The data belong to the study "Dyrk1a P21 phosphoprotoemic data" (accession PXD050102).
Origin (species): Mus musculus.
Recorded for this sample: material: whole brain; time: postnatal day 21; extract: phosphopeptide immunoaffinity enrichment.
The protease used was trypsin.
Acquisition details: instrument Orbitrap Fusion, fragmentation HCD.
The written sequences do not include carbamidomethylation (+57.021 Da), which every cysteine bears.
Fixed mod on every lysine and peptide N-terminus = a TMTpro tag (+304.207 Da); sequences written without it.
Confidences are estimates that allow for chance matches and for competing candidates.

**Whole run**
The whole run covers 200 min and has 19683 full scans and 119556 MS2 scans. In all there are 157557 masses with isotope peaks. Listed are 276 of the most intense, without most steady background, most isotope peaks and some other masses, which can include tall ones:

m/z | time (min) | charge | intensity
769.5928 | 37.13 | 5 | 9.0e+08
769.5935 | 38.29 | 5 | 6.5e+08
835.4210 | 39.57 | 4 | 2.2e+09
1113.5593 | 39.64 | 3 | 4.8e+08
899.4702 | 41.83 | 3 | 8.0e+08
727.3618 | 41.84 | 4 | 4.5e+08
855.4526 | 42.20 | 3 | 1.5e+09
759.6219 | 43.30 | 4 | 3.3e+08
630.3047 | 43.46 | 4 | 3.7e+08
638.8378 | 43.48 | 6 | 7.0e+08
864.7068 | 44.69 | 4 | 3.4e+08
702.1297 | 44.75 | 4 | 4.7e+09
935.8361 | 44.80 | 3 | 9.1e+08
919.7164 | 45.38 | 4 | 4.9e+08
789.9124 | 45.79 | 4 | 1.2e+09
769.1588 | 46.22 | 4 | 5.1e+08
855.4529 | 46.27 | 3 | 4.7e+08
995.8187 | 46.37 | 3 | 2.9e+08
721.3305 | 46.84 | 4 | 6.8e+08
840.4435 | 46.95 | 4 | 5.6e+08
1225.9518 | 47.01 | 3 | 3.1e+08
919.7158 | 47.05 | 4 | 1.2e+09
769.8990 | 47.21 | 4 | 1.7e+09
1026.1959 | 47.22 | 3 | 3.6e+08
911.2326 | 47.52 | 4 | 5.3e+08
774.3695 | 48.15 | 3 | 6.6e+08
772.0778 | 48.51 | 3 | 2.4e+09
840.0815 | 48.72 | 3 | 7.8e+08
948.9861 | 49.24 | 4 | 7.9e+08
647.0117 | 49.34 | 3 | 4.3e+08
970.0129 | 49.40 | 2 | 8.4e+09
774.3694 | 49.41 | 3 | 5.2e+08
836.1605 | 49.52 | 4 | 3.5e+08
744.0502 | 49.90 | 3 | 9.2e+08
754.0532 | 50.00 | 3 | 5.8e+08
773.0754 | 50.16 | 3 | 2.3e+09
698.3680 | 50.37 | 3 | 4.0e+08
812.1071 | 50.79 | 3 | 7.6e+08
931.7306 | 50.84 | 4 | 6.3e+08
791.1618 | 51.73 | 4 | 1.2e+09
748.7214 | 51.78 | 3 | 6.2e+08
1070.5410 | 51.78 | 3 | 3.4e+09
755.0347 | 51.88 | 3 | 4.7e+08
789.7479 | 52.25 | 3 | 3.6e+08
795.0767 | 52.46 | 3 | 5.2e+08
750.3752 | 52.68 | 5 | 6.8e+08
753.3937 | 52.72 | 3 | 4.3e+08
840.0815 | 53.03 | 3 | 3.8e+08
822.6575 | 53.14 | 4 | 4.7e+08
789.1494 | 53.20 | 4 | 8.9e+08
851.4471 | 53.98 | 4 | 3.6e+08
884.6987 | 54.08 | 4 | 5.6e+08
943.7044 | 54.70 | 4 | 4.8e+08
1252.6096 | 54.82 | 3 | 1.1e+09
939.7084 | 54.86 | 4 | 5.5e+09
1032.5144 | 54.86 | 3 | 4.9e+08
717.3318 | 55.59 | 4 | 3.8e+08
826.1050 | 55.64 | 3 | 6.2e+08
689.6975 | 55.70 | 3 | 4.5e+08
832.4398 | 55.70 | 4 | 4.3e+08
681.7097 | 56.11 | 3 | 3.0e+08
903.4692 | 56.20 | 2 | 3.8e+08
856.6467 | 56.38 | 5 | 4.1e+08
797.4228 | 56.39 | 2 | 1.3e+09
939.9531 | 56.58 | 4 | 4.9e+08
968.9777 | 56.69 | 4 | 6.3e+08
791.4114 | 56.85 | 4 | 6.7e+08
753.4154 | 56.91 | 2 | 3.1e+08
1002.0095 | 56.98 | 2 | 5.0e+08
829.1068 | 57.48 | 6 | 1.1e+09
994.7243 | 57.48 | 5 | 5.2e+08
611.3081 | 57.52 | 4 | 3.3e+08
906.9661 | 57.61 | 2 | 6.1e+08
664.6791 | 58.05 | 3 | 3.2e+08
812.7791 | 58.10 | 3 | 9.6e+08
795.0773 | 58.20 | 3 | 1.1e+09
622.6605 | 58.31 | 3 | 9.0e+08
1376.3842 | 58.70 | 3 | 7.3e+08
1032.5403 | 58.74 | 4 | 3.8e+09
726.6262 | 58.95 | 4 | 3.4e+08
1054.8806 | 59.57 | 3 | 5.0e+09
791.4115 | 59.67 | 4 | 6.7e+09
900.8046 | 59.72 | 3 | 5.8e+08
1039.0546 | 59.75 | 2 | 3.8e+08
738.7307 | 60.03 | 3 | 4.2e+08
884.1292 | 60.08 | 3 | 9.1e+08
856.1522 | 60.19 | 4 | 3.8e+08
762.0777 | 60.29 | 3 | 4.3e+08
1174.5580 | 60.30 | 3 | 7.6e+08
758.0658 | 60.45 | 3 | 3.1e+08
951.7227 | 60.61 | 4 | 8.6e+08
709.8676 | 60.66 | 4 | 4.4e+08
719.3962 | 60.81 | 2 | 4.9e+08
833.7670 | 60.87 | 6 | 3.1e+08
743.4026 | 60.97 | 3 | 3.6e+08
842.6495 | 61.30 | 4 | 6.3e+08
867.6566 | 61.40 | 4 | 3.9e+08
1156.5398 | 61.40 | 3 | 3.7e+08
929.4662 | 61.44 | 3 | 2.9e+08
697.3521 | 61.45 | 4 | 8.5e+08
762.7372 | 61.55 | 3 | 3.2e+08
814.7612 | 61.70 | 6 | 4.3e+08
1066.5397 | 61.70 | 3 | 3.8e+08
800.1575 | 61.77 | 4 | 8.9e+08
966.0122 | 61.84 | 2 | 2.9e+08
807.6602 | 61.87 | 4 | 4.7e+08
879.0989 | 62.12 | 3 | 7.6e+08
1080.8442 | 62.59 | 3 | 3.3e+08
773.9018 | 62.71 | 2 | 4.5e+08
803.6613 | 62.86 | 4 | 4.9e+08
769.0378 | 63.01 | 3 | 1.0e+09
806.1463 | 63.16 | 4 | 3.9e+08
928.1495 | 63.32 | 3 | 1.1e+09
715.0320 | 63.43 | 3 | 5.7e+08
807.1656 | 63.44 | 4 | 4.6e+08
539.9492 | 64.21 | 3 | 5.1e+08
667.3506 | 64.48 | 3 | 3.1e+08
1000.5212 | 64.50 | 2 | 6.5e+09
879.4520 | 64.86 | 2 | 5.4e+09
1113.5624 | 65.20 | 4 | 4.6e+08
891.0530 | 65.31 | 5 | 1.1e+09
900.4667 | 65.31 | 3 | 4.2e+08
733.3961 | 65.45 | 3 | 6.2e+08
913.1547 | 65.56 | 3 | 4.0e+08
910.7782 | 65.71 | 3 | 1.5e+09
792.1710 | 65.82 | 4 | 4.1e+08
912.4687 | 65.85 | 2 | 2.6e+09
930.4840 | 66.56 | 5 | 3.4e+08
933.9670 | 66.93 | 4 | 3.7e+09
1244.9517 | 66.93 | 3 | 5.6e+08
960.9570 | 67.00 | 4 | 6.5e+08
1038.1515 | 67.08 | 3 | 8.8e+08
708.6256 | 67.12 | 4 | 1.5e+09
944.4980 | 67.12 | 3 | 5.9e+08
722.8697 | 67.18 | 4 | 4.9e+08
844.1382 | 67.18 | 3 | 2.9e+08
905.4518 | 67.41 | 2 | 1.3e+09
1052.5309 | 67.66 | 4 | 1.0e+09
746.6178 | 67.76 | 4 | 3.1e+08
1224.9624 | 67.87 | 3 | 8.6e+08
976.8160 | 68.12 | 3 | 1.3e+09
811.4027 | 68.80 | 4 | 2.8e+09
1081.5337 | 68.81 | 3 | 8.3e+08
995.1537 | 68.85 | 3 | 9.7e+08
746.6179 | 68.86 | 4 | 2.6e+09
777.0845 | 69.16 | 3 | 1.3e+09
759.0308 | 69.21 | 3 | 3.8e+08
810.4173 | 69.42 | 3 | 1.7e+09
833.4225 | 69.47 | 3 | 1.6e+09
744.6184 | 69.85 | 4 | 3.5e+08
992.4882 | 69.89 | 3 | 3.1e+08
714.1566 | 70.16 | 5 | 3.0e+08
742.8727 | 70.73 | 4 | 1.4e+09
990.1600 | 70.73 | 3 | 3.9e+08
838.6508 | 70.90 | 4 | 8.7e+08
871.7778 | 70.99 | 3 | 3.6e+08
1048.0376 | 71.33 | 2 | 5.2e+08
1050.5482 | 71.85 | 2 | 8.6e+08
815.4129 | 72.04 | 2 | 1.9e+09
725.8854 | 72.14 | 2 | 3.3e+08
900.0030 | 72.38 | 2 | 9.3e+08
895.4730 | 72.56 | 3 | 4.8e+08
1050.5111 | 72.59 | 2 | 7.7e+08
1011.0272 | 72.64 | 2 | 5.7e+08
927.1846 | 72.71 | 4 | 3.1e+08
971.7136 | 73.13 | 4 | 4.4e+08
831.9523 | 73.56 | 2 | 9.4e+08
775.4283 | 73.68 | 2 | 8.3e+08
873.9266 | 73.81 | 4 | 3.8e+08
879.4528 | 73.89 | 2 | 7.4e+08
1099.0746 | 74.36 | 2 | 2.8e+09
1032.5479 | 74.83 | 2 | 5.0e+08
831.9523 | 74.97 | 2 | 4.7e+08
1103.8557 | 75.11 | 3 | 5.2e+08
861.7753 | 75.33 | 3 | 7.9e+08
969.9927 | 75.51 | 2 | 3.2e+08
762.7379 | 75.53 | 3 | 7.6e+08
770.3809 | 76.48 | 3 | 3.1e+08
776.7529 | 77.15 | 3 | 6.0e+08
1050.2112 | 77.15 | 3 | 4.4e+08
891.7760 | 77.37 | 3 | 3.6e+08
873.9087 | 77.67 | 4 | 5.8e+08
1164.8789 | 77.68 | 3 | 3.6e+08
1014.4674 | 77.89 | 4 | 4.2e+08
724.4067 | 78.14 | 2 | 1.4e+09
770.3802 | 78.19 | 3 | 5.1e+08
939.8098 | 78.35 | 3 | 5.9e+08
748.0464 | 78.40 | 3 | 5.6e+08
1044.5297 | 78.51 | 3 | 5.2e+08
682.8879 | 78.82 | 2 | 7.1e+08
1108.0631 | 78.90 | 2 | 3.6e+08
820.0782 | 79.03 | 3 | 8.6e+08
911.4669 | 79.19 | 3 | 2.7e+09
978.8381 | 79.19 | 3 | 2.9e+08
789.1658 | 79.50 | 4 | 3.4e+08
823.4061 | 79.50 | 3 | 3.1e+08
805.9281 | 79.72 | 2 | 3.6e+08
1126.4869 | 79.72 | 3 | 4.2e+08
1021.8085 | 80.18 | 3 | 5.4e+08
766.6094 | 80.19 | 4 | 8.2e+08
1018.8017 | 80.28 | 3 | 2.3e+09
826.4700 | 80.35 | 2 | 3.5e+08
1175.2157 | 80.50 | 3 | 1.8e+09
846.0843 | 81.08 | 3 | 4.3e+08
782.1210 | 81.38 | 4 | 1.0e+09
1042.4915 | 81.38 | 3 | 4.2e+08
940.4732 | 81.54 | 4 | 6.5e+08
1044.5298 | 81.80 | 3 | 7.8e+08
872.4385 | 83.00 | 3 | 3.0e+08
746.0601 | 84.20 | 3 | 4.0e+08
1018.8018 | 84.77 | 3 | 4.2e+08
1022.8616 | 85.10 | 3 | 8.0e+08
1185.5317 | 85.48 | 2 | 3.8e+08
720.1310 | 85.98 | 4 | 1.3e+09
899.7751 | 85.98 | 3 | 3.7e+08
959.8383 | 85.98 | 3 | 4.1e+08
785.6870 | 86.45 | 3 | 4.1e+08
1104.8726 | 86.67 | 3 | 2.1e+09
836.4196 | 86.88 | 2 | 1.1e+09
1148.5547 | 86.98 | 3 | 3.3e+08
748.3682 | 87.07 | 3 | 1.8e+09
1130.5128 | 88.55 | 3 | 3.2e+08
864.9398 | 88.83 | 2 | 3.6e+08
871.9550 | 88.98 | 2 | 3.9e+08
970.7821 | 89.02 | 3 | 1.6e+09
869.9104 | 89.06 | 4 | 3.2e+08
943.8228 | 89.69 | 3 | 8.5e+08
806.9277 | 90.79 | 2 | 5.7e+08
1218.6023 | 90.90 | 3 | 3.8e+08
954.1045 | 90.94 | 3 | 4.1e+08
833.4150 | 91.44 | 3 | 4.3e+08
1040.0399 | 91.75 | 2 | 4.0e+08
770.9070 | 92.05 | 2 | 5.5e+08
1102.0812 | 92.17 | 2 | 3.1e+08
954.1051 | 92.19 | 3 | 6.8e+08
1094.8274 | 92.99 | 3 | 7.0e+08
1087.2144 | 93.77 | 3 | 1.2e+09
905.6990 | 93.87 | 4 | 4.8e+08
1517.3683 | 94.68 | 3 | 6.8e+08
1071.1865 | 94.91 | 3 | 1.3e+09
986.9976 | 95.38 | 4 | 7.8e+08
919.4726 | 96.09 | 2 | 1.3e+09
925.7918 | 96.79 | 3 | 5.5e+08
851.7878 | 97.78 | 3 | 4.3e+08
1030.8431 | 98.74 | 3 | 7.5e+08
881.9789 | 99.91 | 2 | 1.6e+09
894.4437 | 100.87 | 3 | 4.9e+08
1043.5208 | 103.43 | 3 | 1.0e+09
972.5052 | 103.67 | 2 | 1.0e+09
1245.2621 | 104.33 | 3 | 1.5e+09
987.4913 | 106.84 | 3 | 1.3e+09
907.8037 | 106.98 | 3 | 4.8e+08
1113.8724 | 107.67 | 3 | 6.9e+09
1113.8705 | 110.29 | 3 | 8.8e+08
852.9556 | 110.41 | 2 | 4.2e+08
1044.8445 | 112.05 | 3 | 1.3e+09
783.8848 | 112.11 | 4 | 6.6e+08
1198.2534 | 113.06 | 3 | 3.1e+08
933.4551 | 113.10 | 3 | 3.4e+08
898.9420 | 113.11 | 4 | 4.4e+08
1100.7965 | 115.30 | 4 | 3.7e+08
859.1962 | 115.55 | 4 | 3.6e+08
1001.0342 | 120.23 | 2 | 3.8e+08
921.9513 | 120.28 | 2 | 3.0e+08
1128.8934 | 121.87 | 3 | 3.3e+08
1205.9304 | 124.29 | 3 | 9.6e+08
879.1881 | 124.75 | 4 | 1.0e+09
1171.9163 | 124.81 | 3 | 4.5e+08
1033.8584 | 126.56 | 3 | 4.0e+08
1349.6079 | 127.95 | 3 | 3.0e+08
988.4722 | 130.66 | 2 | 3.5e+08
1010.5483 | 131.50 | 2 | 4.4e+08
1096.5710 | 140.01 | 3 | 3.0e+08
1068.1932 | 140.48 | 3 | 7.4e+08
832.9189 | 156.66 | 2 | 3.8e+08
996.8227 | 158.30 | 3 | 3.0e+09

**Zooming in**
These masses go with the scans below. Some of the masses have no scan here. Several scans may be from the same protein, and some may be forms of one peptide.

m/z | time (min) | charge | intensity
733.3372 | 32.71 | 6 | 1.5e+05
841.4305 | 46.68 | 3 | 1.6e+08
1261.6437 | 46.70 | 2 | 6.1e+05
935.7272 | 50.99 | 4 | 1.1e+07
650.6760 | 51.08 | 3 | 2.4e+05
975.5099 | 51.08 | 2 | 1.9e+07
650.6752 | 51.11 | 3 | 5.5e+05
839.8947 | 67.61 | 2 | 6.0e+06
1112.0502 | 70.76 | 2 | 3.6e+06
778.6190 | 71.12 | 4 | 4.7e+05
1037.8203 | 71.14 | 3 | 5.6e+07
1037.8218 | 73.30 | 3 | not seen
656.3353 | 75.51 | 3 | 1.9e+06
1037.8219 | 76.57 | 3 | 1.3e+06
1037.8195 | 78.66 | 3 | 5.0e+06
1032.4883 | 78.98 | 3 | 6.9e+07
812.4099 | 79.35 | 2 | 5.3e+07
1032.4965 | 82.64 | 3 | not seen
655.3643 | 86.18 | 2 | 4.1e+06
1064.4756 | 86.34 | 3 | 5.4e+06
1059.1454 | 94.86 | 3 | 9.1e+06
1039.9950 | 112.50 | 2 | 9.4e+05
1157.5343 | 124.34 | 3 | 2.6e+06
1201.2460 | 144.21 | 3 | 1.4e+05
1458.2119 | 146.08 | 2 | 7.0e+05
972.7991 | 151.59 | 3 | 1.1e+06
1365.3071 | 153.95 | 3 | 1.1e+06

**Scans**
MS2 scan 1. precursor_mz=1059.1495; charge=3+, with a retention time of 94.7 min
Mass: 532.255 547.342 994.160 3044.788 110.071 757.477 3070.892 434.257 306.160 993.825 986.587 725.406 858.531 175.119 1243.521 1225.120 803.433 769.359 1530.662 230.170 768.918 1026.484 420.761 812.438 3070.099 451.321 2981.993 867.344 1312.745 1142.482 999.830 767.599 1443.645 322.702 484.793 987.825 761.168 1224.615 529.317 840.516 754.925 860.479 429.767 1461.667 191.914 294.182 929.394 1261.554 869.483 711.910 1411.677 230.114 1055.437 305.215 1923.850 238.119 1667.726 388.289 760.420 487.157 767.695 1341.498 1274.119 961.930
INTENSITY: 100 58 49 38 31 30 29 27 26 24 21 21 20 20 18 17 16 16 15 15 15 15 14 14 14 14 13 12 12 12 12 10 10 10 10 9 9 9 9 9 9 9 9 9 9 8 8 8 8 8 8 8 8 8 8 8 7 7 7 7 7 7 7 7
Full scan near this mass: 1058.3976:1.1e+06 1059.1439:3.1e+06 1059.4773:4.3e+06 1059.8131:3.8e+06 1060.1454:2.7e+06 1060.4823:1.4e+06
ID: ELPLTQAPSAHSSITSGS(ph)CPGT(ph)PEMR
Chance of being right: 0.50
Alternatives: ELPLTQAPSAHSSITS(ph)GSCPGT(ph)PEMR (0.35); ELPLTQAPSAHSSIT(ph)SGSCPGT(ph)PEMR (0.10)
The doubt is over which residue is modified.
From: Protein TANC2 (Tanc2, A2A690)
Fragment assignments, taking the likeliest candidate:
mz,ion
110.071,H immonium
175.119,y1
230.114,internal-TQ
305.215,whole tag
306.160,y2
434.257,b1
532.255,y4
547.342,b2
725.406,b11(2+)
757.477,b4
768.918,b12(2+)
803.433,b13-H2O(2+)
812.438,b13(2+)
840.516,b5-H2O
858.531,b5
867.344,y7
929.394,y8-H3PO4
986.587,b6
1026.484,parent-H3PO4(3+)
1312.745,b10
1341.498,y12-H3PO4

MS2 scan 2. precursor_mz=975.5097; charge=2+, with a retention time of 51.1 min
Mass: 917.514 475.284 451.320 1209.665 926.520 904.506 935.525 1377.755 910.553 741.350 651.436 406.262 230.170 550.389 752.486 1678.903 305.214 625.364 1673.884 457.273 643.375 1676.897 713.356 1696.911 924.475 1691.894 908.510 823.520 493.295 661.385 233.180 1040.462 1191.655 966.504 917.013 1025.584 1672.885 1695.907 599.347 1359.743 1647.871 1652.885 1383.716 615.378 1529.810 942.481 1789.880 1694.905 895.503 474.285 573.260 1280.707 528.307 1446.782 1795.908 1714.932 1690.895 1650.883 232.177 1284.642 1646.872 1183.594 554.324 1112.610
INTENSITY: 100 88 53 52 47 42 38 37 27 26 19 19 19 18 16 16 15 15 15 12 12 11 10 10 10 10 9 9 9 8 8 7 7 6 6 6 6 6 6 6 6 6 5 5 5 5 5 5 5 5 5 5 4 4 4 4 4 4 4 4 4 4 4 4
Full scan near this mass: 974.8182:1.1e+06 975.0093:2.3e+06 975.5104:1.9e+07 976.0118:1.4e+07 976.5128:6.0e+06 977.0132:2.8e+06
ID: TS(ph)PAPSDSATTVK
Chance of being right: 0.99
From: Cytospin-B (Specc1, Q5SXY1)
Fragment assignments:
mz,ion
305.214,whole tag
406.262,b1
451.320,y1
475.284,b2-H3PO4
550.389,y2
573.260,b2
643.375,b4-H3PO4
651.436,y3
713.356,a4
741.350,b4
752.486,y4
823.520,y5
910.553,y6
926.520,parent-H3PO4(2+)
942.481,b7-H3PO4
966.504,parent-H2O(2+)
1025.584,y7
1040.462,b7
1112.610,y8
1191.655,y9-H2O
1209.665,y9
1280.707,y10
1359.743,y11-H2O
1377.755,y11
1446.782,y12-H3PO4

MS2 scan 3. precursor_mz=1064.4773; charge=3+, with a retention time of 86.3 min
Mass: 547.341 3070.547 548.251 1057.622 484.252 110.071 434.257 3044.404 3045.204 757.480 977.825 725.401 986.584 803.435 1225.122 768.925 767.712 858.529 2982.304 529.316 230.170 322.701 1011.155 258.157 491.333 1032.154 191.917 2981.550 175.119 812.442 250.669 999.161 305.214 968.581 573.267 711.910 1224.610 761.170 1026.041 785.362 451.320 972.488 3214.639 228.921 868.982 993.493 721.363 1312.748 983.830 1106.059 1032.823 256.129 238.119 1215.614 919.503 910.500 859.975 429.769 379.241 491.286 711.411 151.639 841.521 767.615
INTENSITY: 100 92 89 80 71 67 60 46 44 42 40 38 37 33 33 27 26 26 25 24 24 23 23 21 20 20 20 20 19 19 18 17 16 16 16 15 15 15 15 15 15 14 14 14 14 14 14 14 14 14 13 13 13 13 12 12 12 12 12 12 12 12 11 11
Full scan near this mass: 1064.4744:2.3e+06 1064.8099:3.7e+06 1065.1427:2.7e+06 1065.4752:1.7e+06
ID: ELPLTQAPSAHSSITSGS(ph)CPGT(ph)PEM(ox)R
Chance of being right: 0.45
Alternatives: ELPLTQAPSAHSSITS(ph)GSCPGT(ph)PEM(ox)R (0.20); ELPLTQAPSAHSS(ph)ITSGSCPGT(ph)PEM(ox)R (0.15); ELPLTQAPSAHSSIT(ph)SGSCPGT(ph)PEM(ox)R (0.15)
The doubt is over which residue is modified.
From: Protein TANC2 (Tanc2, A2A690)
Fragment assignments, taking the likeliest candidate:
mz,ion
110.071,H immonium
175.119,y1
238.119,internal-APS-H2O
256.129,internal-APS
258.157,y2-CH4SO
305.214,whole tag
434.257,b1
484.252,y4-CH4SO
547.341,b2
548.251,y4
725.401,b11(2+)
757.480,b4
768.925,b12(2+)
785.362,y7-H3PO4
803.435,b13-H2O(2+)
812.442,b13(2+)
858.529,b5
859.975,b14-H2O(2+)
868.982,b14(2+)
910.500,b15-H2O(2+)
919.503,b15(2+)
968.581,b6-H2O
986.584,b6
1026.041,b18-H3PO4(2+)
1057.622,b7
1106.059,b19-H3PO4(2+)
1312.748,b10

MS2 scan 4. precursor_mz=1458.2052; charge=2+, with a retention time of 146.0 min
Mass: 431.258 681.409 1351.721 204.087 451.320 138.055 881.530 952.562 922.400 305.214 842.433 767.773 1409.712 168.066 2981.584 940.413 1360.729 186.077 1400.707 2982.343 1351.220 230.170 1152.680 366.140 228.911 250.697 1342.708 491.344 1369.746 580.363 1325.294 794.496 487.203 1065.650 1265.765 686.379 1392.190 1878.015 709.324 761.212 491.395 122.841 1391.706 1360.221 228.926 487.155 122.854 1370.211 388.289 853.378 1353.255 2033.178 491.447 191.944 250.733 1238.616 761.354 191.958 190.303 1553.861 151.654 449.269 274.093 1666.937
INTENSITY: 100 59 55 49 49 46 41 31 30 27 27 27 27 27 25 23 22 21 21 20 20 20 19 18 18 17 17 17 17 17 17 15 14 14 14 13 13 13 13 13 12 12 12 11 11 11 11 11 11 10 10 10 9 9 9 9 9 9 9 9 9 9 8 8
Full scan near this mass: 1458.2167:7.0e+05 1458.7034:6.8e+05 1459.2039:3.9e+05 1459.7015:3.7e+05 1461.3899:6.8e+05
ID: GS(ph)PTGSS(ph)PNNASELSLASLTEK
Chance of being right: 0.65
Alternatives: GS(ph)PTGS(ph)SPNNASELSLASLTEK (0.25)
The doubt is over which residue is modified.
From: Cytospin-B (Specc1, Q5SXY1)
Fragment assignments, taking the likeliest candidate:
mz,ion
305.214,whole tag
431.258,b2-H3PO4
451.320,y1
580.363,y2
681.409,y3
686.379,b5-H3PO4
709.324,b4-H2O
794.496,y4
853.378,b6-H2O
881.530,y5
940.413,b7-H3PO4
952.562,y6
1065.650,y7
1152.680,y8
1265.765,y9
1878.015,y15

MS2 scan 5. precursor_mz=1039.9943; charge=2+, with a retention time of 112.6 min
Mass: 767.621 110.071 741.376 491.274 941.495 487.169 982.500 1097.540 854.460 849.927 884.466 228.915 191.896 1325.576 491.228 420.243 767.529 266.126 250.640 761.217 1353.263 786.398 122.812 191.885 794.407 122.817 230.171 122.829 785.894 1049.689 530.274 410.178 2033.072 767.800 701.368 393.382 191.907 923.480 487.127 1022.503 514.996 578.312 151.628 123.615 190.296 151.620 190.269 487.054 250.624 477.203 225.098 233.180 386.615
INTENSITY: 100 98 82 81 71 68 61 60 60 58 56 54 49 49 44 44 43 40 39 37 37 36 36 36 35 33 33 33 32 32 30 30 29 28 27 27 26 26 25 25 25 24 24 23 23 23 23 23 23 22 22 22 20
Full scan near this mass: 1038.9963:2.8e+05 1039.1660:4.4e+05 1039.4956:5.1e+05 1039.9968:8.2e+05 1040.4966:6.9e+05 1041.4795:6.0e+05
ID: DSAYISSS(ph)PLGSHQVF
Chance of being right: 0.75
Alternatives: DSAYISS(ph)SPLGSHQVF (0.15)
The doubt is over which residue is modified.
From: Protein TANC2 (Tanc2, A2A690)
Fragment assignments, taking the likeliest candidate:
mz,ion
110.071,H immonium
410.178,internal-GSHQ
420.243,b1
530.274,y4
578.312,b3
741.376,b4
854.460,b5
884.466,y8
923.480,b6-H2O
941.495,b6
1097.540,b8-H3PO4

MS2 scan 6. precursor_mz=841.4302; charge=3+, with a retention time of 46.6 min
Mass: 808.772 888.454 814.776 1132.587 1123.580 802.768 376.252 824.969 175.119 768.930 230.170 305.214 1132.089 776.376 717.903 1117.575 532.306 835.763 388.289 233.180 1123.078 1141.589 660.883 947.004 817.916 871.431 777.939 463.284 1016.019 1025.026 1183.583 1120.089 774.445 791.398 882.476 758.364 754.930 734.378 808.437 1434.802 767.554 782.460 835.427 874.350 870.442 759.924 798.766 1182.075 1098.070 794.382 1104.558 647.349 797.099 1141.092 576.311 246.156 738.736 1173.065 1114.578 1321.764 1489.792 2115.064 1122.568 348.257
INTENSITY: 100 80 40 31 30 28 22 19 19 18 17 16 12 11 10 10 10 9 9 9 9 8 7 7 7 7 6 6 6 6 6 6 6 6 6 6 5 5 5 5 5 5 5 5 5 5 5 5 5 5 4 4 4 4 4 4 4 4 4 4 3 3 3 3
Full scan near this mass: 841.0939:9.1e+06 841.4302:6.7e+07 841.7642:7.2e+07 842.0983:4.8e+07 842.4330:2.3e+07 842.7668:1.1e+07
ID: ASS(ph)EDTLNKPGSASSGVAR
Chance of being right: 0.98
From: Cytospin-B (Specc1, Q5SXY1)
Fragment assignments:
mz,ion
175.119,y1
246.156,y2
305.214,whole tag
348.257,a1
376.252,b1
463.284,b2
532.306,b3-H3PO4
576.311,y6
647.349,y7
660.883,y11(2+)
717.903,y12(2+)
734.378,y8
768.930,b9-H3PO4(2+)
774.445,y13(2+)
776.376,b5-H3PO4
791.398,y9
808.772,parent-H3PO4(3+)
817.916,b9(2+)
824.969,y14(2+)
835.427,parent-H2O(3+)
835.763,parent-NH3(3+)
870.442,y10-H2O
871.431,y10-NH3
874.350,b5
882.476,y15(2+)
888.454,y10
947.004,y16(2+)
1025.026,y18-H3PO4(2+)
1104.558,b8-H3PO4
1434.802,y12

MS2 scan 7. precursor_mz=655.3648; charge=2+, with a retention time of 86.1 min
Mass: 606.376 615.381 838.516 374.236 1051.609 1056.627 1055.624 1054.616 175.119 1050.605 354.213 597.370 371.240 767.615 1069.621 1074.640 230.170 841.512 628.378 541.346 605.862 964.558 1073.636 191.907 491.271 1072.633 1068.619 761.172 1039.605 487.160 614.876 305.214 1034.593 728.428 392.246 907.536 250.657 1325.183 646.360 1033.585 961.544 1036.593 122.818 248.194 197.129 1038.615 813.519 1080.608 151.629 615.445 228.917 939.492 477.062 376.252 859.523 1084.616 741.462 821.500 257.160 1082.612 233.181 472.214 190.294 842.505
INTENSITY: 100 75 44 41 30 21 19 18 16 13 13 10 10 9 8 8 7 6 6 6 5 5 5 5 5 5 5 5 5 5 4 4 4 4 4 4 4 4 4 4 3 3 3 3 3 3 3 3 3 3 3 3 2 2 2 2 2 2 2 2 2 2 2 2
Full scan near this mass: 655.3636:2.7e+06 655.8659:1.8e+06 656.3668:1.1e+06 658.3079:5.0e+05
ID: S(ph)PLSGIPVR
Chance of being right: 0.99
From: Cytospin-B (Specc1, Q5SXY1)
Fragment assignments:
mz,ion
175.119,y1
257.160,y2-NH3
305.214,whole tag
354.213,y3-NH3
371.240,y3
472.214,b1
541.346,y5
606.376,parent-H3PO4(2+)
628.378,y6
646.360,parent-H2O(2+)
728.428,b5-H3PO4
741.462,y7
838.516,y8
841.512,b6-H3PO4
939.492,b6

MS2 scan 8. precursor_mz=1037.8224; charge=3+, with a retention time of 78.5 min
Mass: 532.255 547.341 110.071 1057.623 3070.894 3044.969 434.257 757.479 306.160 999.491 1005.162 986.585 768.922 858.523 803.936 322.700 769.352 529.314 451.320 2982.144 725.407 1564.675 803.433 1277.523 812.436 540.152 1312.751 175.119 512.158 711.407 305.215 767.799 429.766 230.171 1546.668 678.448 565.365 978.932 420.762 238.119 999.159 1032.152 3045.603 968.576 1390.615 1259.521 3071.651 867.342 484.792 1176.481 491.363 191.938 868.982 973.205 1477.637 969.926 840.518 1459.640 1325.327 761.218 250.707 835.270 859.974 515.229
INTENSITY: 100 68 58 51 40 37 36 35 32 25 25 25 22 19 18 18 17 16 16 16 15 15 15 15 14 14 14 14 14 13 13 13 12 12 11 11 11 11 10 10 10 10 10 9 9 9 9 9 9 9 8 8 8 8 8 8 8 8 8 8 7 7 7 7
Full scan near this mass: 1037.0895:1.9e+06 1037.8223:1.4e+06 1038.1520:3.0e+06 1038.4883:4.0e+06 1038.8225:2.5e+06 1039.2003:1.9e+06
ID: ELPLTQAPSAHSSITS(ph)GSCP(ox)GTPEMR
Chance of being right: 0.95
From: Protein TANC2 (Tanc2, A2A690)
Fragment assignments:
mz,ion
110.071,H immonium
175.119,y1
305.215,whole tag
306.160,y2
434.257,b1
515.229,y4-NH3
532.255,y4
547.341,b2
725.407,b11(2+)
757.479,b4
768.922,b12(2+)
803.433,b13-H2O(2+)
803.936,b13-H2O(2+) M+1
812.436,b13(2+)
840.518,b5-H2O
858.523,b5
859.974,b14-H2O(2+)
868.982,b14(2+)
968.576,b6-H2O
978.932,y19-H3PO4(2+)
986.585,b6
1005.162,parent-H3PO4(3+)
1032.152,parent-NH3(3+)
1057.623,b7
1176.481,y11-H3PO4
1277.523,y12-H3PO4
1312.751,b10
1390.615,y13-H3PO4
1477.637,y14-H3PO4
1564.675,y15-H3PO4

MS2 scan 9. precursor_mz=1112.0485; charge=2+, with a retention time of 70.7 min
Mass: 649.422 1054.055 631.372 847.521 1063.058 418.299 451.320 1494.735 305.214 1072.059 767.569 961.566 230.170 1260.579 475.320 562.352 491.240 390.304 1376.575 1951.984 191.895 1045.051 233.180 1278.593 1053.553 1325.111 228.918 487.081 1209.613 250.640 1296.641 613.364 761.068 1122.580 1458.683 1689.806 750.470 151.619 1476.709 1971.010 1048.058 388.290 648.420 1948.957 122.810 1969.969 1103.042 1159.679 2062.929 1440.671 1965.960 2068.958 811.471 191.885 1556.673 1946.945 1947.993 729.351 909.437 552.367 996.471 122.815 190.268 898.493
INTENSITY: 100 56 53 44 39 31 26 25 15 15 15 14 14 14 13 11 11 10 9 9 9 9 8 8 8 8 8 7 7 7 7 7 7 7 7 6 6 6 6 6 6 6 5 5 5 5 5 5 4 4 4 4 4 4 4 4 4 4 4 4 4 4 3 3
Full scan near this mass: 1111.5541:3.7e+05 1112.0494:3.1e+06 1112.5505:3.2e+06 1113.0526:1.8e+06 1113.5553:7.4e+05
ID: LGSS(ph)PTSSCN(deam)PTPTK
Chance of being right: 0.90
From: Cytospin-B (Specc1, Q5SXY1)
Fragment assignments:
mz,ion
305.214,whole tag
390.304,a1
418.299,b1
451.320,y1
475.320,b2
552.367,y2
562.352,b3
631.372,b4-H3PO4
649.422,y3
729.351,b4
750.470,y4
847.521,y5
909.437,b6-H2O
996.471,b7-H2O
1063.058,parent-H3PO4(2+)
1103.042,parent-H2O(2+)
1122.580,y7
1209.613,y8
1278.593,b10-H3PO4
1296.641,y9
1376.575,b10
1476.709,b12-H3PO4
1494.735,y11
1556.673,b12-H2O

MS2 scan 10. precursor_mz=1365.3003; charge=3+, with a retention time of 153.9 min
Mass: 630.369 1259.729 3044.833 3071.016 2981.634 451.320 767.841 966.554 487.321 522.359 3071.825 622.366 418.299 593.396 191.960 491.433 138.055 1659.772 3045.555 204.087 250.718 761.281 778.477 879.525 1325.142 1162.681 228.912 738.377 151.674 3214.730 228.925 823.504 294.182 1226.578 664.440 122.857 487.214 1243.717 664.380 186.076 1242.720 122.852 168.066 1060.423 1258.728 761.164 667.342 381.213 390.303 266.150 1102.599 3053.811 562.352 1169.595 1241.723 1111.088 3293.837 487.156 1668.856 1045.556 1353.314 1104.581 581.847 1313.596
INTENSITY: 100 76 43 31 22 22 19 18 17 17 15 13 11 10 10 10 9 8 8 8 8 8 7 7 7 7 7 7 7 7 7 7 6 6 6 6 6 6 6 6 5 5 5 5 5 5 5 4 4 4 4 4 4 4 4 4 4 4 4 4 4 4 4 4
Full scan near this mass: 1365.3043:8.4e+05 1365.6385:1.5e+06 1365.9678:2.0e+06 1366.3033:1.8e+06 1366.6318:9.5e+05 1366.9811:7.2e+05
ID: IS(ph)PCS(ph)TLTSSTASPPASS(ph)PCSTLPPVSTNAAAK
Chance of being right: 0.30
Alternatives: IS(ph)PCST(ph)LTSSTASPPASS(ph)PCSTLPPVSTNAAAK (0.15); IS(ph)PCS(ph)TLTSSTASPPASSPCS(ph)TLPPVSTNAAAK (0.10); IS(ph)PCS(ph)TLTSSTASPPAS(ph)SPCSTLPPVSTNAAAK (0.10)
The doubt is over which residue is modified.
From: Protein TANC2 (Tanc2, A2A690), if the peptide is right
Fragment assignments, taking the likeliest candidate:
mz,ion
266.150,internal-PPA
294.182,internal-PPV
381.213,internal-PPVS
390.303,a1
418.299,b1
451.320,y1
487.321,b2-H3PO4
522.359,y2
581.847,y9(2+)
593.396,y3
630.369,y10(2+)
664.440,y4
778.477,y5
879.525,y6
966.554,y7
1162.681,y9
1226.578,b8-H3PO4
1241.723,y10-H2O
1242.720,y10-H2O M+1
1243.717,y10-H2O M+2
1259.729,y10
1659.772,b13-H3PO4

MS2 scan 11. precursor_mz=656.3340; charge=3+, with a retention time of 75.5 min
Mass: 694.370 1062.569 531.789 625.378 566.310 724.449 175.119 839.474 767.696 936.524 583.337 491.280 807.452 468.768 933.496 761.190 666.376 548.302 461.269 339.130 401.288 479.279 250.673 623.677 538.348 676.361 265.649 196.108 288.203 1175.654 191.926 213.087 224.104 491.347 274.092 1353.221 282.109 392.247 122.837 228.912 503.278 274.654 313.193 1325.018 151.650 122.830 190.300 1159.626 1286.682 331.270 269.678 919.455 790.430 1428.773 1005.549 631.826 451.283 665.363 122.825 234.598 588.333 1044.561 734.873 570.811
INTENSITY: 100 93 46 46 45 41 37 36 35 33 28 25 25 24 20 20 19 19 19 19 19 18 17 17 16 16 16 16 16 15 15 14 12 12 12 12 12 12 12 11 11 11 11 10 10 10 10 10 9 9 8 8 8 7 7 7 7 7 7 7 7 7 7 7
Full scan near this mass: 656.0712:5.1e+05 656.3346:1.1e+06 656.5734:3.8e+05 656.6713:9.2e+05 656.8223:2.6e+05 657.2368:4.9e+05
ID: SSSQLGS(ph)PDVSHLIR
Chance of being right: 0.99
From: Protein TANC2 (Tanc2, A2A690)
Fragment assignments:
mz,ion
175.119,y1
213.087,internal-PD
269.678,y4(2+)
288.203,y2
313.193,y5(2+)
392.247,b1
401.288,y3
451.283,a2
461.269,b2-H2O
468.768,y8(2+)
479.279,b2
503.278,y9-H3PO4(2+)
531.789,y10-H3PO4(2+)
538.348,y4
548.302,b3-H2O
566.310,b3
588.333,y11-H3PO4(2+)
623.677,parent-H3PO4(3+)
625.378,y5
666.376,a4
676.361,b4-H2O
694.370,b4
724.449,y6
734.873,b12-H3PO4(2+)
790.430,b5-NH3
807.452,b5
839.474,y7
933.496,b7-H3PO4
936.524,y8
1005.549,y9-H3PO4
1062.569,y10-H3PO4
1175.654,y11-H3PO4

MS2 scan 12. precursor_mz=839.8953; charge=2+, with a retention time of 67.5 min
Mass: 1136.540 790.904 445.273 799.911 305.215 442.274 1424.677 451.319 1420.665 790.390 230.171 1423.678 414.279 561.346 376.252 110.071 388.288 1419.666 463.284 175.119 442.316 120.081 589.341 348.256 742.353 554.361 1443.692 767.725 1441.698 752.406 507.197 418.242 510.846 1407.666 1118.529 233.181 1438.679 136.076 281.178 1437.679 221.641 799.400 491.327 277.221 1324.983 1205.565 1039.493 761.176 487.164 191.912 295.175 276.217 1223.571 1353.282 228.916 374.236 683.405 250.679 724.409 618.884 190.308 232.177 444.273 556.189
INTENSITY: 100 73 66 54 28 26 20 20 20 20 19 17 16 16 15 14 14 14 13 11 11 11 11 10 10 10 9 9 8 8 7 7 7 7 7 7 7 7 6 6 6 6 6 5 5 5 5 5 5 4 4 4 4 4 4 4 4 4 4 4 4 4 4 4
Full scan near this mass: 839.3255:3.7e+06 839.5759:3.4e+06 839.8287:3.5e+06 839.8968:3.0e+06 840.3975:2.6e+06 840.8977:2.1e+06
ID: AS(ph)PPAESMSVYR
Chance of being right: 0.90
From: Protein TANC2 (Tanc2, A2A690)
Fragment assignments:
mz,ion
136.076,Y immonium
175.119,y1
305.215,whole tag
348.256,a1
376.252,b1
445.273,b2-H3PO4
742.353,y6
790.390,b5-H2O
790.904,parent-H3PO4(2+)
1039.493,y9
1118.529,y10-H2O
1136.540,y10
1205.565,y11-H3PO4

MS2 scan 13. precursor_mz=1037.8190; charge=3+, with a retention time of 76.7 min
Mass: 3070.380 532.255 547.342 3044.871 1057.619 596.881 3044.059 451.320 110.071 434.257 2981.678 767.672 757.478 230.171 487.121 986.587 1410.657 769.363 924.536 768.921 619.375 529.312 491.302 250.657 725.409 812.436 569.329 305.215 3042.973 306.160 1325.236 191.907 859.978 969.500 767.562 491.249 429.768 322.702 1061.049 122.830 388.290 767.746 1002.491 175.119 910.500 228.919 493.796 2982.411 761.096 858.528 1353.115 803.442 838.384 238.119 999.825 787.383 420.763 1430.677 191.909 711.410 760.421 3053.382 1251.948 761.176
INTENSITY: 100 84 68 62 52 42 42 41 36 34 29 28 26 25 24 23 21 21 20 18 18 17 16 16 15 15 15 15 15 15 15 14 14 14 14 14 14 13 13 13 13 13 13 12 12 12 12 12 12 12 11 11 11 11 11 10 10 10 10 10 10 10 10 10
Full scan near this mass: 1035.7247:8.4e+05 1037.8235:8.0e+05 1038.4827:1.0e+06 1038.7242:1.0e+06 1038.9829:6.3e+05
The same precursor as scan 8, but 2 min earlier. A modification may sit on another residue here, which would move the fragments between the two sites. The peaks in common include scan 8's b6, b7, b11(2+), b12(2+), b13(2+), y1, y2 and y4.
ID: ELPLTQAPSAHSSIT(ph)SGSCP(ox)GTPEMR
Chance of being right: 0.55
Alternatives: ELPLTQAPSAHSSIT(ph)SGSCPGTPEM(ox)R (0.15); ELPLTQAPSAHSS(ph)ITSGSCPGTPEM(ox)R (0.10); ELPLTQAPSAHSSITS(ph)GSCPGTPEM(ox)R (0.05)
The doubt is over which residue is modified.
From: Protein TANC2 (Tanc2, A2A690)
Fragment assignments, taking the likeliest candidate:
mz,ion
110.071,H immonium
175.119,y1
305.215,whole tag
306.160,y2
434.257,b1
532.255,y4
547.342,b2
725.409,b11(2+)
757.478,b4
768.921,b12(2+)
812.436,b13(2+)
858.528,b5
859.978,b14-H2O(2+)
910.500,b15-H3PO4(2+)
986.587,b6
1057.619,b7

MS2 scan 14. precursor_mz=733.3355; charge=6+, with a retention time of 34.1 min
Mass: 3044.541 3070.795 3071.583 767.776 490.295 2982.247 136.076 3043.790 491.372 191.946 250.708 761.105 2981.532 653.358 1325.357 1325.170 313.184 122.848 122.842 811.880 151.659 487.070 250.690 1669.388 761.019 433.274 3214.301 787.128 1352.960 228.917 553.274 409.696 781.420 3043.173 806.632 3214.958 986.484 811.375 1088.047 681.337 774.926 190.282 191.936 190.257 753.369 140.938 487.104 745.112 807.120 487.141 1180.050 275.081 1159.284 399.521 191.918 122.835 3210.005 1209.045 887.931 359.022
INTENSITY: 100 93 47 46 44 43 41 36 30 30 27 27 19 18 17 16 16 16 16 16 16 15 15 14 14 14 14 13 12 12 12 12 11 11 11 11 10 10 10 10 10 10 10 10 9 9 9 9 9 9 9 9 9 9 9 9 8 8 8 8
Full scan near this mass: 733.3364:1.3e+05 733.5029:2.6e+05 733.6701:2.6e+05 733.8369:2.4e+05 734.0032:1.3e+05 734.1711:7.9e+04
ID: QGYQSTS(ph)PALSPTHQNSHYRPS(ph)PPHTSPAHQGASYR at M+1
Chance of being right: 0.10
Alternatives: QGYQSTS(ph)PALS(ph)PTHQNSHYRPSPPHTSPAHQGASYR at M+1 (0.10); QGYQS(ph)TS(ph)PALSPTHQNSHYRPSPPHTSPAHQGASYR at M+1 (0.05); QGYQS(ph)TSPALSPTHQNSHYRPS(ph)PPHTSPAHQGASYR at M+1 (0.05)
The doubt is over which residue is modified.
From: Protein TANC2 (Tanc2, A2A690), if the peptide is right
Fragment assignments, taking the likeliest candidate:
mz,ion
136.076,Y immonium
409.696,y7(2+)
433.274,b1
490.295,b2
553.274,y5
653.358,b3
681.337,y6
753.369,y14(2+)
781.420,b4
986.484,y9
1352.960,b34(3+)

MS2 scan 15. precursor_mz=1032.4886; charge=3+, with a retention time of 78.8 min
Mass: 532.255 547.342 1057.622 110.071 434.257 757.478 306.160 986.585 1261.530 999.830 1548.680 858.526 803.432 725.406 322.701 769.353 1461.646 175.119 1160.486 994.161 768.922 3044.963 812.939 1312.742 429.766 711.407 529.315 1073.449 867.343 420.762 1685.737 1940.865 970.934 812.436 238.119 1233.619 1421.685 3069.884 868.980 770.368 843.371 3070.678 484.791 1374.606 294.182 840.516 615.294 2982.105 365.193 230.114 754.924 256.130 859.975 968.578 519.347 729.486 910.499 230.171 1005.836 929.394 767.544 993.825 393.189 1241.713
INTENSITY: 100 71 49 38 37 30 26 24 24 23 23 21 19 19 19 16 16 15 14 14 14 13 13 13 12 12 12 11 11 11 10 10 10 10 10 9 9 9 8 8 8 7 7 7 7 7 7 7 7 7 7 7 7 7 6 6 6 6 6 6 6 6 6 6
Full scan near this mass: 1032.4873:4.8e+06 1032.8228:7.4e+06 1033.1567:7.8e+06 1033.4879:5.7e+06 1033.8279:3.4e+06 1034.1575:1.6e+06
Relative to scan 8, this peptide measures about 16.00 Da lighter. The peaks in common include scan 8's b10, b11(2+), b12(2+), b13(2+), b14(2+), y1, y2 and y4.
ID: ELPLTQAPSAHSSITSGSCPGT(ph)PEMR
Chance of being right: 0.99
From: Protein TANC2 (Tanc2, A2A690)
Fragment assignments:
mz,ion
110.071,H immonium
175.119,y1
230.114,internal-TQ
238.119,internal-APS-H2O
256.130,internal-APS
306.160,y2
393.189,internal-PSAH
434.257,b1
519.347,a2
532.255,y4
547.342,b2
615.294,y5-H3PO4
725.406,b11(2+)
729.486,a4
757.478,b4
768.922,b12(2+)
803.432,b13-H2O(2+)
812.436,b13(2+)
812.939,b13(2+) M+1
840.516,b5-H2O
843.371,y16-H3PO4(2+)
858.526,b5
859.975,b14-H2O(2+)
867.343,y7
868.980,b14(2+)
910.499,b15-H2O(2+)
929.394,y8-H3PO4
968.578,b6-H2O
970.934,y19-H3PO4(2+)
986.585,b6
999.830,parent-H3PO4(3+)
1057.622,b7
1073.449,y10-H3PO4
1160.486,y11-H3PO4
1233.619,b22-H3PO4(2+)
1241.713,b9
1261.530,y12-H3PO4
1312.742,b10
1374.606,y13-H3PO4
1461.646,y14-H3PO4
1548.680,y15-H3PO4
1685.737,y16-H3PO4
1940.865,y19-H3PO4

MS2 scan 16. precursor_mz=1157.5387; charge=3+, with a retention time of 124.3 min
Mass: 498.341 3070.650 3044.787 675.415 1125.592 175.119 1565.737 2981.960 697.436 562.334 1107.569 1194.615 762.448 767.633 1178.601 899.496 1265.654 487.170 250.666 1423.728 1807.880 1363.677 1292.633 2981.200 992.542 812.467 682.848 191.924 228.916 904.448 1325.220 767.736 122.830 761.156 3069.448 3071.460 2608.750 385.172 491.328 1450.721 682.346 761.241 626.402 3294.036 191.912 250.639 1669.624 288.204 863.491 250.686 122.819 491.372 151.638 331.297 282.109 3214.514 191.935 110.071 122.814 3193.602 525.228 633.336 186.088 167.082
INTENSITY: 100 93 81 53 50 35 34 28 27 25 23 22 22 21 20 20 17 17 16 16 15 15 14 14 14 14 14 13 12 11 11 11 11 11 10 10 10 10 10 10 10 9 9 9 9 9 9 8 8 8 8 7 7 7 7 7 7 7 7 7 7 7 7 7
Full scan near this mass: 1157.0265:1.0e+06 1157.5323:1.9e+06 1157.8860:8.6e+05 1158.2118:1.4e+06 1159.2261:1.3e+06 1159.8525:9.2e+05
ID: WALSTEDANASDPSAEGTAS(ph)PESDAQPLIR
Chance of being right: 0.99
From: Cytospin-B (Specc1, Q5SXY1)
Fragment assignments:
mz,ion
175.119,y1
186.088,internal-AN
288.204,y2
385.172,internal-PSAE
498.341,y4
562.334,b2
626.402,y5
633.336,y12-H3PO4(2+)
675.415,b3
697.436,y6
762.448,b4
812.467,y7
863.491,b5
899.496,y8
904.448,y18-H3PO4(2+)
992.542,b6
1107.569,b7
1125.592,y10
1178.601,b8
1194.615,y11-H3PO4
1265.654,y12-H3PO4
1292.633,b9
1363.677,b10
1423.728,y14-H3PO4
1450.721,b11
1565.737,b12
1807.880,y18-H3PO4

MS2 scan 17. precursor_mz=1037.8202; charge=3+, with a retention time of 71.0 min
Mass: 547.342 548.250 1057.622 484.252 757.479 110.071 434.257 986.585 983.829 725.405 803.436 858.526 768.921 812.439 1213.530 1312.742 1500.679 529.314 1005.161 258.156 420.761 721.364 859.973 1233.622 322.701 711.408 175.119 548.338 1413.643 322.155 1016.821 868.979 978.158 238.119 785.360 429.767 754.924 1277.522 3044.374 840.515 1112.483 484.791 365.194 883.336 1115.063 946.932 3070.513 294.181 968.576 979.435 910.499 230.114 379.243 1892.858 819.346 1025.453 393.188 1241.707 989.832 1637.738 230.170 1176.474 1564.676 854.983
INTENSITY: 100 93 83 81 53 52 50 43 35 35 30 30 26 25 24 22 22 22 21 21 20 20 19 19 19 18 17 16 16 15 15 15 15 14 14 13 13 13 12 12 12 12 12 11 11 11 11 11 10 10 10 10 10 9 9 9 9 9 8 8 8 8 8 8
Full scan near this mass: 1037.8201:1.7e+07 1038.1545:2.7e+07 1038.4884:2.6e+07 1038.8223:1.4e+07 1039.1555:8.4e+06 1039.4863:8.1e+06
Same precursor as scan 8, but 8 min earlier. A modification may sit on another residue here, which would move the fragments between the two sites. The peaks in common include scan 8's b6, b7, b10, b11(2+), b12(2+), b13(2+), b14(2+) and y1.
ID: ELPLTQAPSAHSSITSGSCPGT(ph)PEM(ox)R
Chance of being right: 0.99
From: Protein TANC2 (Tanc2, A2A690)
Fragment assignments:
mz,ion
110.071,H immonium
175.119,y1
230.114,internal-TQ
258.156,y2-CH4SO
322.155,y2
393.188,y7-H3PO4(2+)
434.257,b1
484.252,y4-CH4SO
547.342,b2
548.250,y4
725.405,b11(2+)
757.479,b4
768.921,b12(2+)
785.360,y7-H3PO4
803.436,b13-H2O(2+)
812.439,b13(2+)
840.515,b5-H2O
858.526,b5
859.973,b14-H2O(2+)
868.979,b14(2+)
883.336,y7
910.499,b15-H2O(2+)
968.576,b6-H2O
986.585,b6
1005.161,parent-H3PO4(3+)
1057.622,b7
1115.063,b19(2+)
1176.474,y11-H3PO4
1233.622,b22-H3PO4(2+)
1241.707,b9
1277.522,y12-H3PO4
1312.742,b10
1564.676,y15-H3PO4

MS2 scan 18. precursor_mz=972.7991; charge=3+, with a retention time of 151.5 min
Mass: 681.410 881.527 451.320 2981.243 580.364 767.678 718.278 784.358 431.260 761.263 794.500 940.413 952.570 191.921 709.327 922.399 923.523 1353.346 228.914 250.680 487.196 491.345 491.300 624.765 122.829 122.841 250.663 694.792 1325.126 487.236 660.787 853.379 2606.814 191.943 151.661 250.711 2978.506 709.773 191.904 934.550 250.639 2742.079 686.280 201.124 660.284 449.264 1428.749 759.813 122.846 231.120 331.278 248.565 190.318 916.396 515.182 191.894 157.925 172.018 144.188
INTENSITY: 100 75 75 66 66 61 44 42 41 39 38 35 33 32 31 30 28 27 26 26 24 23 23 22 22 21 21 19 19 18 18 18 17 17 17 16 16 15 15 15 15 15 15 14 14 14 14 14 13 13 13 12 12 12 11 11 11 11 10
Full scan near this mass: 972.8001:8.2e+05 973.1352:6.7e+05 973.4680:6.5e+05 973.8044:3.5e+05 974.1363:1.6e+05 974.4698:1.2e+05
ID: GS(ph)PTGSS(ph)PNNASELSLASLTEK at M+1
Chance of being right: 0.55
Alternatives: GS(ph)PTGS(ph)SPNNASELSLASLTEK at M+1 (0.20)
The doubt is over which residue is modified.
From: Cytospin-B (Specc1, Q5SXY1), if the peptide is right
Fragment assignments, taking the likeliest candidate:
mz,ion
431.260,b2-H3PO4
451.320,y1
580.364,y2
681.410,y3
709.327,b4-H2O
784.358,b5
794.500,y4
853.379,b6-H2O
881.527,y5
934.550,y6-H2O
940.413,b7-H3PO4
952.570,y6

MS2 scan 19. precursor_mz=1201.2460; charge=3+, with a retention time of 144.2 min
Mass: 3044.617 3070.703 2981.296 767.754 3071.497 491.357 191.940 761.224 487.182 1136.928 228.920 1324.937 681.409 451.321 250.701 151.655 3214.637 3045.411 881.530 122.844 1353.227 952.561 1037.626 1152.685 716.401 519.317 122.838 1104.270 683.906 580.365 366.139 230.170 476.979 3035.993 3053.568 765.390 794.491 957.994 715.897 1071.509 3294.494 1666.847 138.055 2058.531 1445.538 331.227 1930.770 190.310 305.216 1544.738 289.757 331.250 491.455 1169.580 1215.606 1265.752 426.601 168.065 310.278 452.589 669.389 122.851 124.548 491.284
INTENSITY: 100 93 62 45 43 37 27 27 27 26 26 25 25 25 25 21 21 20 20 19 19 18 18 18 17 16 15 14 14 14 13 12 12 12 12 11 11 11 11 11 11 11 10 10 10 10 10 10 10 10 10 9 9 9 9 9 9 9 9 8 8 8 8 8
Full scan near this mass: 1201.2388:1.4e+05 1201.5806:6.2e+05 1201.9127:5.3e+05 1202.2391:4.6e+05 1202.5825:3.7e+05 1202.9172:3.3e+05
ID: SSKGS(ph)PTGS(ph)S(ph)PNNASELSLASLTEK
Chance of being right: 0.25
Alternatives: SSKGS(ph)PTGSS(ph)PNNAS(ph)ELSLASLTEK (0.15); SSKGS(ph)PT(ph)GSS(ph)PNNASELSLASLTEK (0.15); S(ph)SKGSPTGS(ph)S(ph)PNNASELSLASLTEK (0.05)
The doubt is over which residue is modified.
From: Cytospin-B (Specc1, Q5SXY1), if the peptide is right
Fragment assignments, taking the likeliest candidate:
mz,ion
305.216,whole tag
451.321,y1
519.317,b5-H3PO4(2+)
580.365,y2
681.409,y3
794.491,y4
881.530,y5
952.561,y6
1037.626,b5-H3PO4
1152.685,y8
1215.606,b6-NH3
1265.752,y9

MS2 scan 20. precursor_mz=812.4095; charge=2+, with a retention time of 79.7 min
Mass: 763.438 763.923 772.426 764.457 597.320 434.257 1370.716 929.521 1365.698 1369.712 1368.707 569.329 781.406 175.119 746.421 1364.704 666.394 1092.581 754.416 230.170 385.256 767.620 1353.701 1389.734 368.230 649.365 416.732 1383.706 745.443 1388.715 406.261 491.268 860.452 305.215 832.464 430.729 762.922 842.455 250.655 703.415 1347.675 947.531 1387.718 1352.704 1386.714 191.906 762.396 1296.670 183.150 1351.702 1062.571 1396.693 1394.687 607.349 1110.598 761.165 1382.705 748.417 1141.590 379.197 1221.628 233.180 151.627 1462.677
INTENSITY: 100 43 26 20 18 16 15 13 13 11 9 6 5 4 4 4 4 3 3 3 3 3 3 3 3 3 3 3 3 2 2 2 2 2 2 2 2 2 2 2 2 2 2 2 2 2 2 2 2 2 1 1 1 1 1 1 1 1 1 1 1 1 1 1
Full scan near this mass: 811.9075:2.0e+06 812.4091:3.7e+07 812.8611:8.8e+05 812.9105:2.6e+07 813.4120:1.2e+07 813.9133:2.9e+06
ID: EYPS(ph)PPPSPLR
Chance of being right: 0.99
From: Protein TANC2 (Tanc2, A2A690)
Fragment assignments:
mz,ion
175.119,y1
305.215,whole tag
368.230,y3-NH3
379.197,internal-PPPS
385.256,y3
406.261,a1
434.257,b1
569.329,a2
597.320,b2
649.365,y6-NH3
666.394,y6
745.443,y7-H2O
746.421,y7-NH3
832.464,y8-H3PO4
860.452,b5-H3PO4
929.521,y9-H3PO4
1092.581,y10-H3PO4
1141.590,b8-H3PO4

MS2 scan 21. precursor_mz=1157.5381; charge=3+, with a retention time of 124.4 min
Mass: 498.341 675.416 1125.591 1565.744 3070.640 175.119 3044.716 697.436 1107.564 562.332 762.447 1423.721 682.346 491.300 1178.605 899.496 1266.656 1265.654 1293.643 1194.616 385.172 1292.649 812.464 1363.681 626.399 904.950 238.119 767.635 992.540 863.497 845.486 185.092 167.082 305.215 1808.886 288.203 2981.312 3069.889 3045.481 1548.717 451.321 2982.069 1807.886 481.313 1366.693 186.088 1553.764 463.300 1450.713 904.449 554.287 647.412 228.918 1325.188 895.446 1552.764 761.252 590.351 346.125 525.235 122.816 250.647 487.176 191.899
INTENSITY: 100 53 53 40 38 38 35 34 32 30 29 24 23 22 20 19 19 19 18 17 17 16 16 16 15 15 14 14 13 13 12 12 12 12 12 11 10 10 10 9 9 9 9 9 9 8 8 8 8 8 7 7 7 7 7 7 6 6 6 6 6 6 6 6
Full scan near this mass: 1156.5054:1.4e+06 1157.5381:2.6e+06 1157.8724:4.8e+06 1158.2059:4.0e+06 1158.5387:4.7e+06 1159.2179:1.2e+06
Same precursor as scan 16 and at about the same time. Recurring here: scan 16's y1, y2, y4, y5, y6, y7, y8 and y10.
ID: WALSTEDANASDPSAEGTAS(ph)PESDAQPLIR
Chance of being right: 0.99
From: Cytospin-B (Specc1, Q5SXY1)
Fragment assignments:
mz,ion
167.082,internal-PS-H2O
175.119,y1
185.092,internal-PS
186.088,internal-AN
288.203,y2
305.215,whole tag
346.125,internal-TED
385.172,internal-PSAE
463.300,a1
481.313,y4-NH3
491.300,b1
498.341,y4
562.332,b2
626.399,y5
675.416,b3
697.436,y6
762.447,b4
812.464,y7
845.486,b5-H2O
863.497,b5
899.496,y8
904.449,y18-H3PO4(2+)
904.950,y18-H3PO4(2+) M+1
992.540,b6
1107.564,b7
1125.591,y10
1178.605,b8
1194.616,y11-H3PO4
1265.654,y12-H3PO4
1266.656,y12-H3PO4 M+1
1292.649,b9
1293.643,b9 M+1
1363.681,b10
1366.693,y13-H3PO4
1423.721,y14-H3PO4
1450.713,b11
1548.717,b12-NH3
1552.764,y15-H3PO4
1553.764,y15-H3PO4 M+1
1565.744,b12
1807.886,y18-H3PO4
1808.886,y18-H3PO4 M+1

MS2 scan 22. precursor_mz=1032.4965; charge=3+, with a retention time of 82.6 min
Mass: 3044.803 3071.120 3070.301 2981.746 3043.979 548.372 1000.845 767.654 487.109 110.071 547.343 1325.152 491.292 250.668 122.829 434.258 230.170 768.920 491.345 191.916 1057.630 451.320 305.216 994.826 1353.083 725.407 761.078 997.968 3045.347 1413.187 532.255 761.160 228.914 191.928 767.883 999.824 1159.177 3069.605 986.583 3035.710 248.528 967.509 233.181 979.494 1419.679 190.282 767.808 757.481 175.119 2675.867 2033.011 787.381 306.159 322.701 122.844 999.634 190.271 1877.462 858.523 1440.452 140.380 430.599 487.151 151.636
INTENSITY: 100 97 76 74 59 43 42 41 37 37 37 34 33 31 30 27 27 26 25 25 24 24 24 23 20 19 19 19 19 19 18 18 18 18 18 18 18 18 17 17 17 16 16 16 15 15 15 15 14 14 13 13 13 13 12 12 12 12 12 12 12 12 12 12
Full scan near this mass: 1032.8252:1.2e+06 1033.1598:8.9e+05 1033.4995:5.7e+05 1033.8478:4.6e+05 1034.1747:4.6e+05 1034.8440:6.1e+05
ID: ELPLTQAPSAHSSITS(ph)GSCPGTPEMR
Chance of being right: 0.40
Alternatives: ELPLTQAPSAHSSITSGS(ph)CPGTPEMR (0.20); ELPLTQAPSAHSSIT(ph)SGSCPGTPEMR (0.15); ELPLTQAPSAHSS(ph)ITSGSCPGTPEMR (0.10)
The doubt is over which residue is modified.
From: Protein TANC2 (Tanc2, A2A690)
Fragment assignments, taking the likeliest candidate:
mz,ion
110.071,H immonium
175.119,y1
305.216,whole tag
306.159,y2
434.258,b1
532.255,y4
547.343,b2
725.407,b11(2+)
757.481,b4
768.920,b12(2+)
787.381,y7
858.523,b5
986.583,b6
999.824,parent-H3PO4(3+)
1057.630,b7

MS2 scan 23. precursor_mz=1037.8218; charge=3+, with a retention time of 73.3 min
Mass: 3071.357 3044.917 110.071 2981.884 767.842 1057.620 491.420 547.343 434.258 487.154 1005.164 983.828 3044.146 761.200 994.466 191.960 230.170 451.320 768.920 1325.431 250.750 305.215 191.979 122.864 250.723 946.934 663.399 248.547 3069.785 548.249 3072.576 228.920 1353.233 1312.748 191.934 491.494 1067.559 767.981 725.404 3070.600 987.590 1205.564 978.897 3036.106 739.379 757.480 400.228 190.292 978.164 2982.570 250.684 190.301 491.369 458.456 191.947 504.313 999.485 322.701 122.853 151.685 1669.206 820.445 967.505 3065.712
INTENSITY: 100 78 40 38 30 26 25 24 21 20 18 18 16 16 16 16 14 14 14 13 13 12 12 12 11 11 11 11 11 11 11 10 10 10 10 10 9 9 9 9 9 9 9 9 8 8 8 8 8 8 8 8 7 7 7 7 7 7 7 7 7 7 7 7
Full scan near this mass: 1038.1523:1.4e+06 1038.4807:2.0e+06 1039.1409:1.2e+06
ID: ELPLTQAPSAHSSITSGSCPGT(ph)PEM(ox)R
Chance of being right: 0.30
Alternatives: ELPLTQAPSAHSSITS(ph)GSCPGTPEM(ox)R (0.25); ELPLTQAPSAHSSITSGS(ph)CPGTPEM(ox)R (0.15); ELPLTQAPSAHSSIT(ph)SGSCPGTPEM(ox)R (0.10)
The doubt is over which residue is modified.
From: Protein TANC2 (Tanc2, A2A690), if the peptide is right
Fragment assignments, taking the likeliest candidate:
mz,ion
110.071,H immonium
305.215,whole tag
434.258,b1
547.343,b2
548.249,y4
725.404,b11(2+)
757.480,b4
768.920,b12(2+)
1005.164,parent-H3PO4(3+)
1057.620,b7
1312.748,b10

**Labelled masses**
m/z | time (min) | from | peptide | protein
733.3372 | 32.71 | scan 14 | QGYQSTS(ph)PALSPTHQNSHYRPS(ph)PPHTSPAHQGASYR at M+1 (only a guess) | Tanc2, if the peptide is right
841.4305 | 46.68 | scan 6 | ASS(ph)EDTLNKPGSASSGVAR | Specc1
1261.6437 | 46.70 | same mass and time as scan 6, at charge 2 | ASS(ph)EDTLNKPGSASSGVAR | Specc1
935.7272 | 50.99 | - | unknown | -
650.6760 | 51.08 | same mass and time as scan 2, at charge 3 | TS(ph)PAPSDSATTVK | Specc1
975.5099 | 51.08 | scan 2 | TS(ph)PAPSDSATTVK | Specc1
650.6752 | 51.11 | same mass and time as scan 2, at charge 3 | TS(ph)PAPSDSATTVK | Specc1
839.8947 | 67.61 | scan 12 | AS(ph)PPAESMSVYR | Tanc2
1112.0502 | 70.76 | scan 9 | LGSS(ph)PTSSCN(deam)PTPTK | Specc1
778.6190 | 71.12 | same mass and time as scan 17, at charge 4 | ELPLTQAPSAHSSITSGSCPGT(ph)PEM(ox)R | Tanc2
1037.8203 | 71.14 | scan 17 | ELPLTQAPSAHSSITSGSCPGT(ph)PEM(ox)R | Tanc2
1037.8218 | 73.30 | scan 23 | ELPLTQAPSAHSSITSGSCPGT(ph)PEM(ox)R (only a guess) | Tanc2, if the peptide is right
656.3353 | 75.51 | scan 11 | SSSQLGS(ph)PDVSHLIR | Tanc2
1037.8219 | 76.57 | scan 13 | ELPLTQAPSAHSSIT(ph)SGSCP(ox)GTPEMR (site uncertain) | Tanc2
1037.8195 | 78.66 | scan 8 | ELPLTQAPSAHSSITS(ph)GSCP(ox)GTPEMR | Tanc2
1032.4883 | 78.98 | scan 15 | ELPLTQAPSAHSSITSGSCPGT(ph)PEMR | Tanc2
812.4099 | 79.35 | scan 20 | EYPS(ph)PPPSPLR | Tanc2
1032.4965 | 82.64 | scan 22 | ELPLTQAPSAHSSITS(ph)GSCPGTPEMR (site uncertain) | Tanc2
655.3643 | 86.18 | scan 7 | S(ph)PLSGIPVR | Specc1
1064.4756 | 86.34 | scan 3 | ELPLTQAPSAHSSITSGS(ph)CPGT(ph)PEM(ox)R (site uncertain) | Tanc2
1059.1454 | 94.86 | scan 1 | ELPLTQAPSAHSSITSGS(ph)CPGT(ph)PEMR (site uncertain) | Tanc2
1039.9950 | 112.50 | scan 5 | DSAYISSS(ph)PLGSHQVF (site uncertain) | Tanc2
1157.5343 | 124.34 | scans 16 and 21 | WALSTEDANASDPSAEGTAS(ph)PESDAQPLIR | Specc1
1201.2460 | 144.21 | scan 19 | SSKGS(ph)PTGS(ph)S(ph)PNNASELSLASLTEK (only a guess) | Specc1, if the peptide is right
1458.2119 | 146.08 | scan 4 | GS(ph)PTGSS(ph)PNNASELSLASLTEK (site uncertain) | Specc1
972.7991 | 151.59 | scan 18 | GS(ph)PTGSS(ph)PNNASELSLASLTEK at M+1 (uncertain) | Specc1, if the peptide is right
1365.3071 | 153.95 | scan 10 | IS(ph)PCS(ph)TLTSSTASPPASS(ph)PCSTLPPVSTNAAAK (only a guess) | Tanc2, if the peptide is right

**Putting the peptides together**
- Scans 1, 3, 5, 8, 11, 12, 13, 15, 17, 20 and 22: 5 peptides of Protein TANC2 (Tanc2, A2A690). These scans cover residues 413-438, 1455-1470, 1531-1541, 1548-1559 and 1742-1756 of its 1994 residues. Scans 10, 14 and 23 may belong here too.
- Scans 2, 4, 6, 7, 9, 16 and 21: 6 peptides of Cytospin-B (Specc1, Q5SXY1). These scans cover residues 53-71, 130-144, 197-226, 354-375, 809-821 and 847-855 of its 1067 residues. Scans 18 and 19 may belong here too.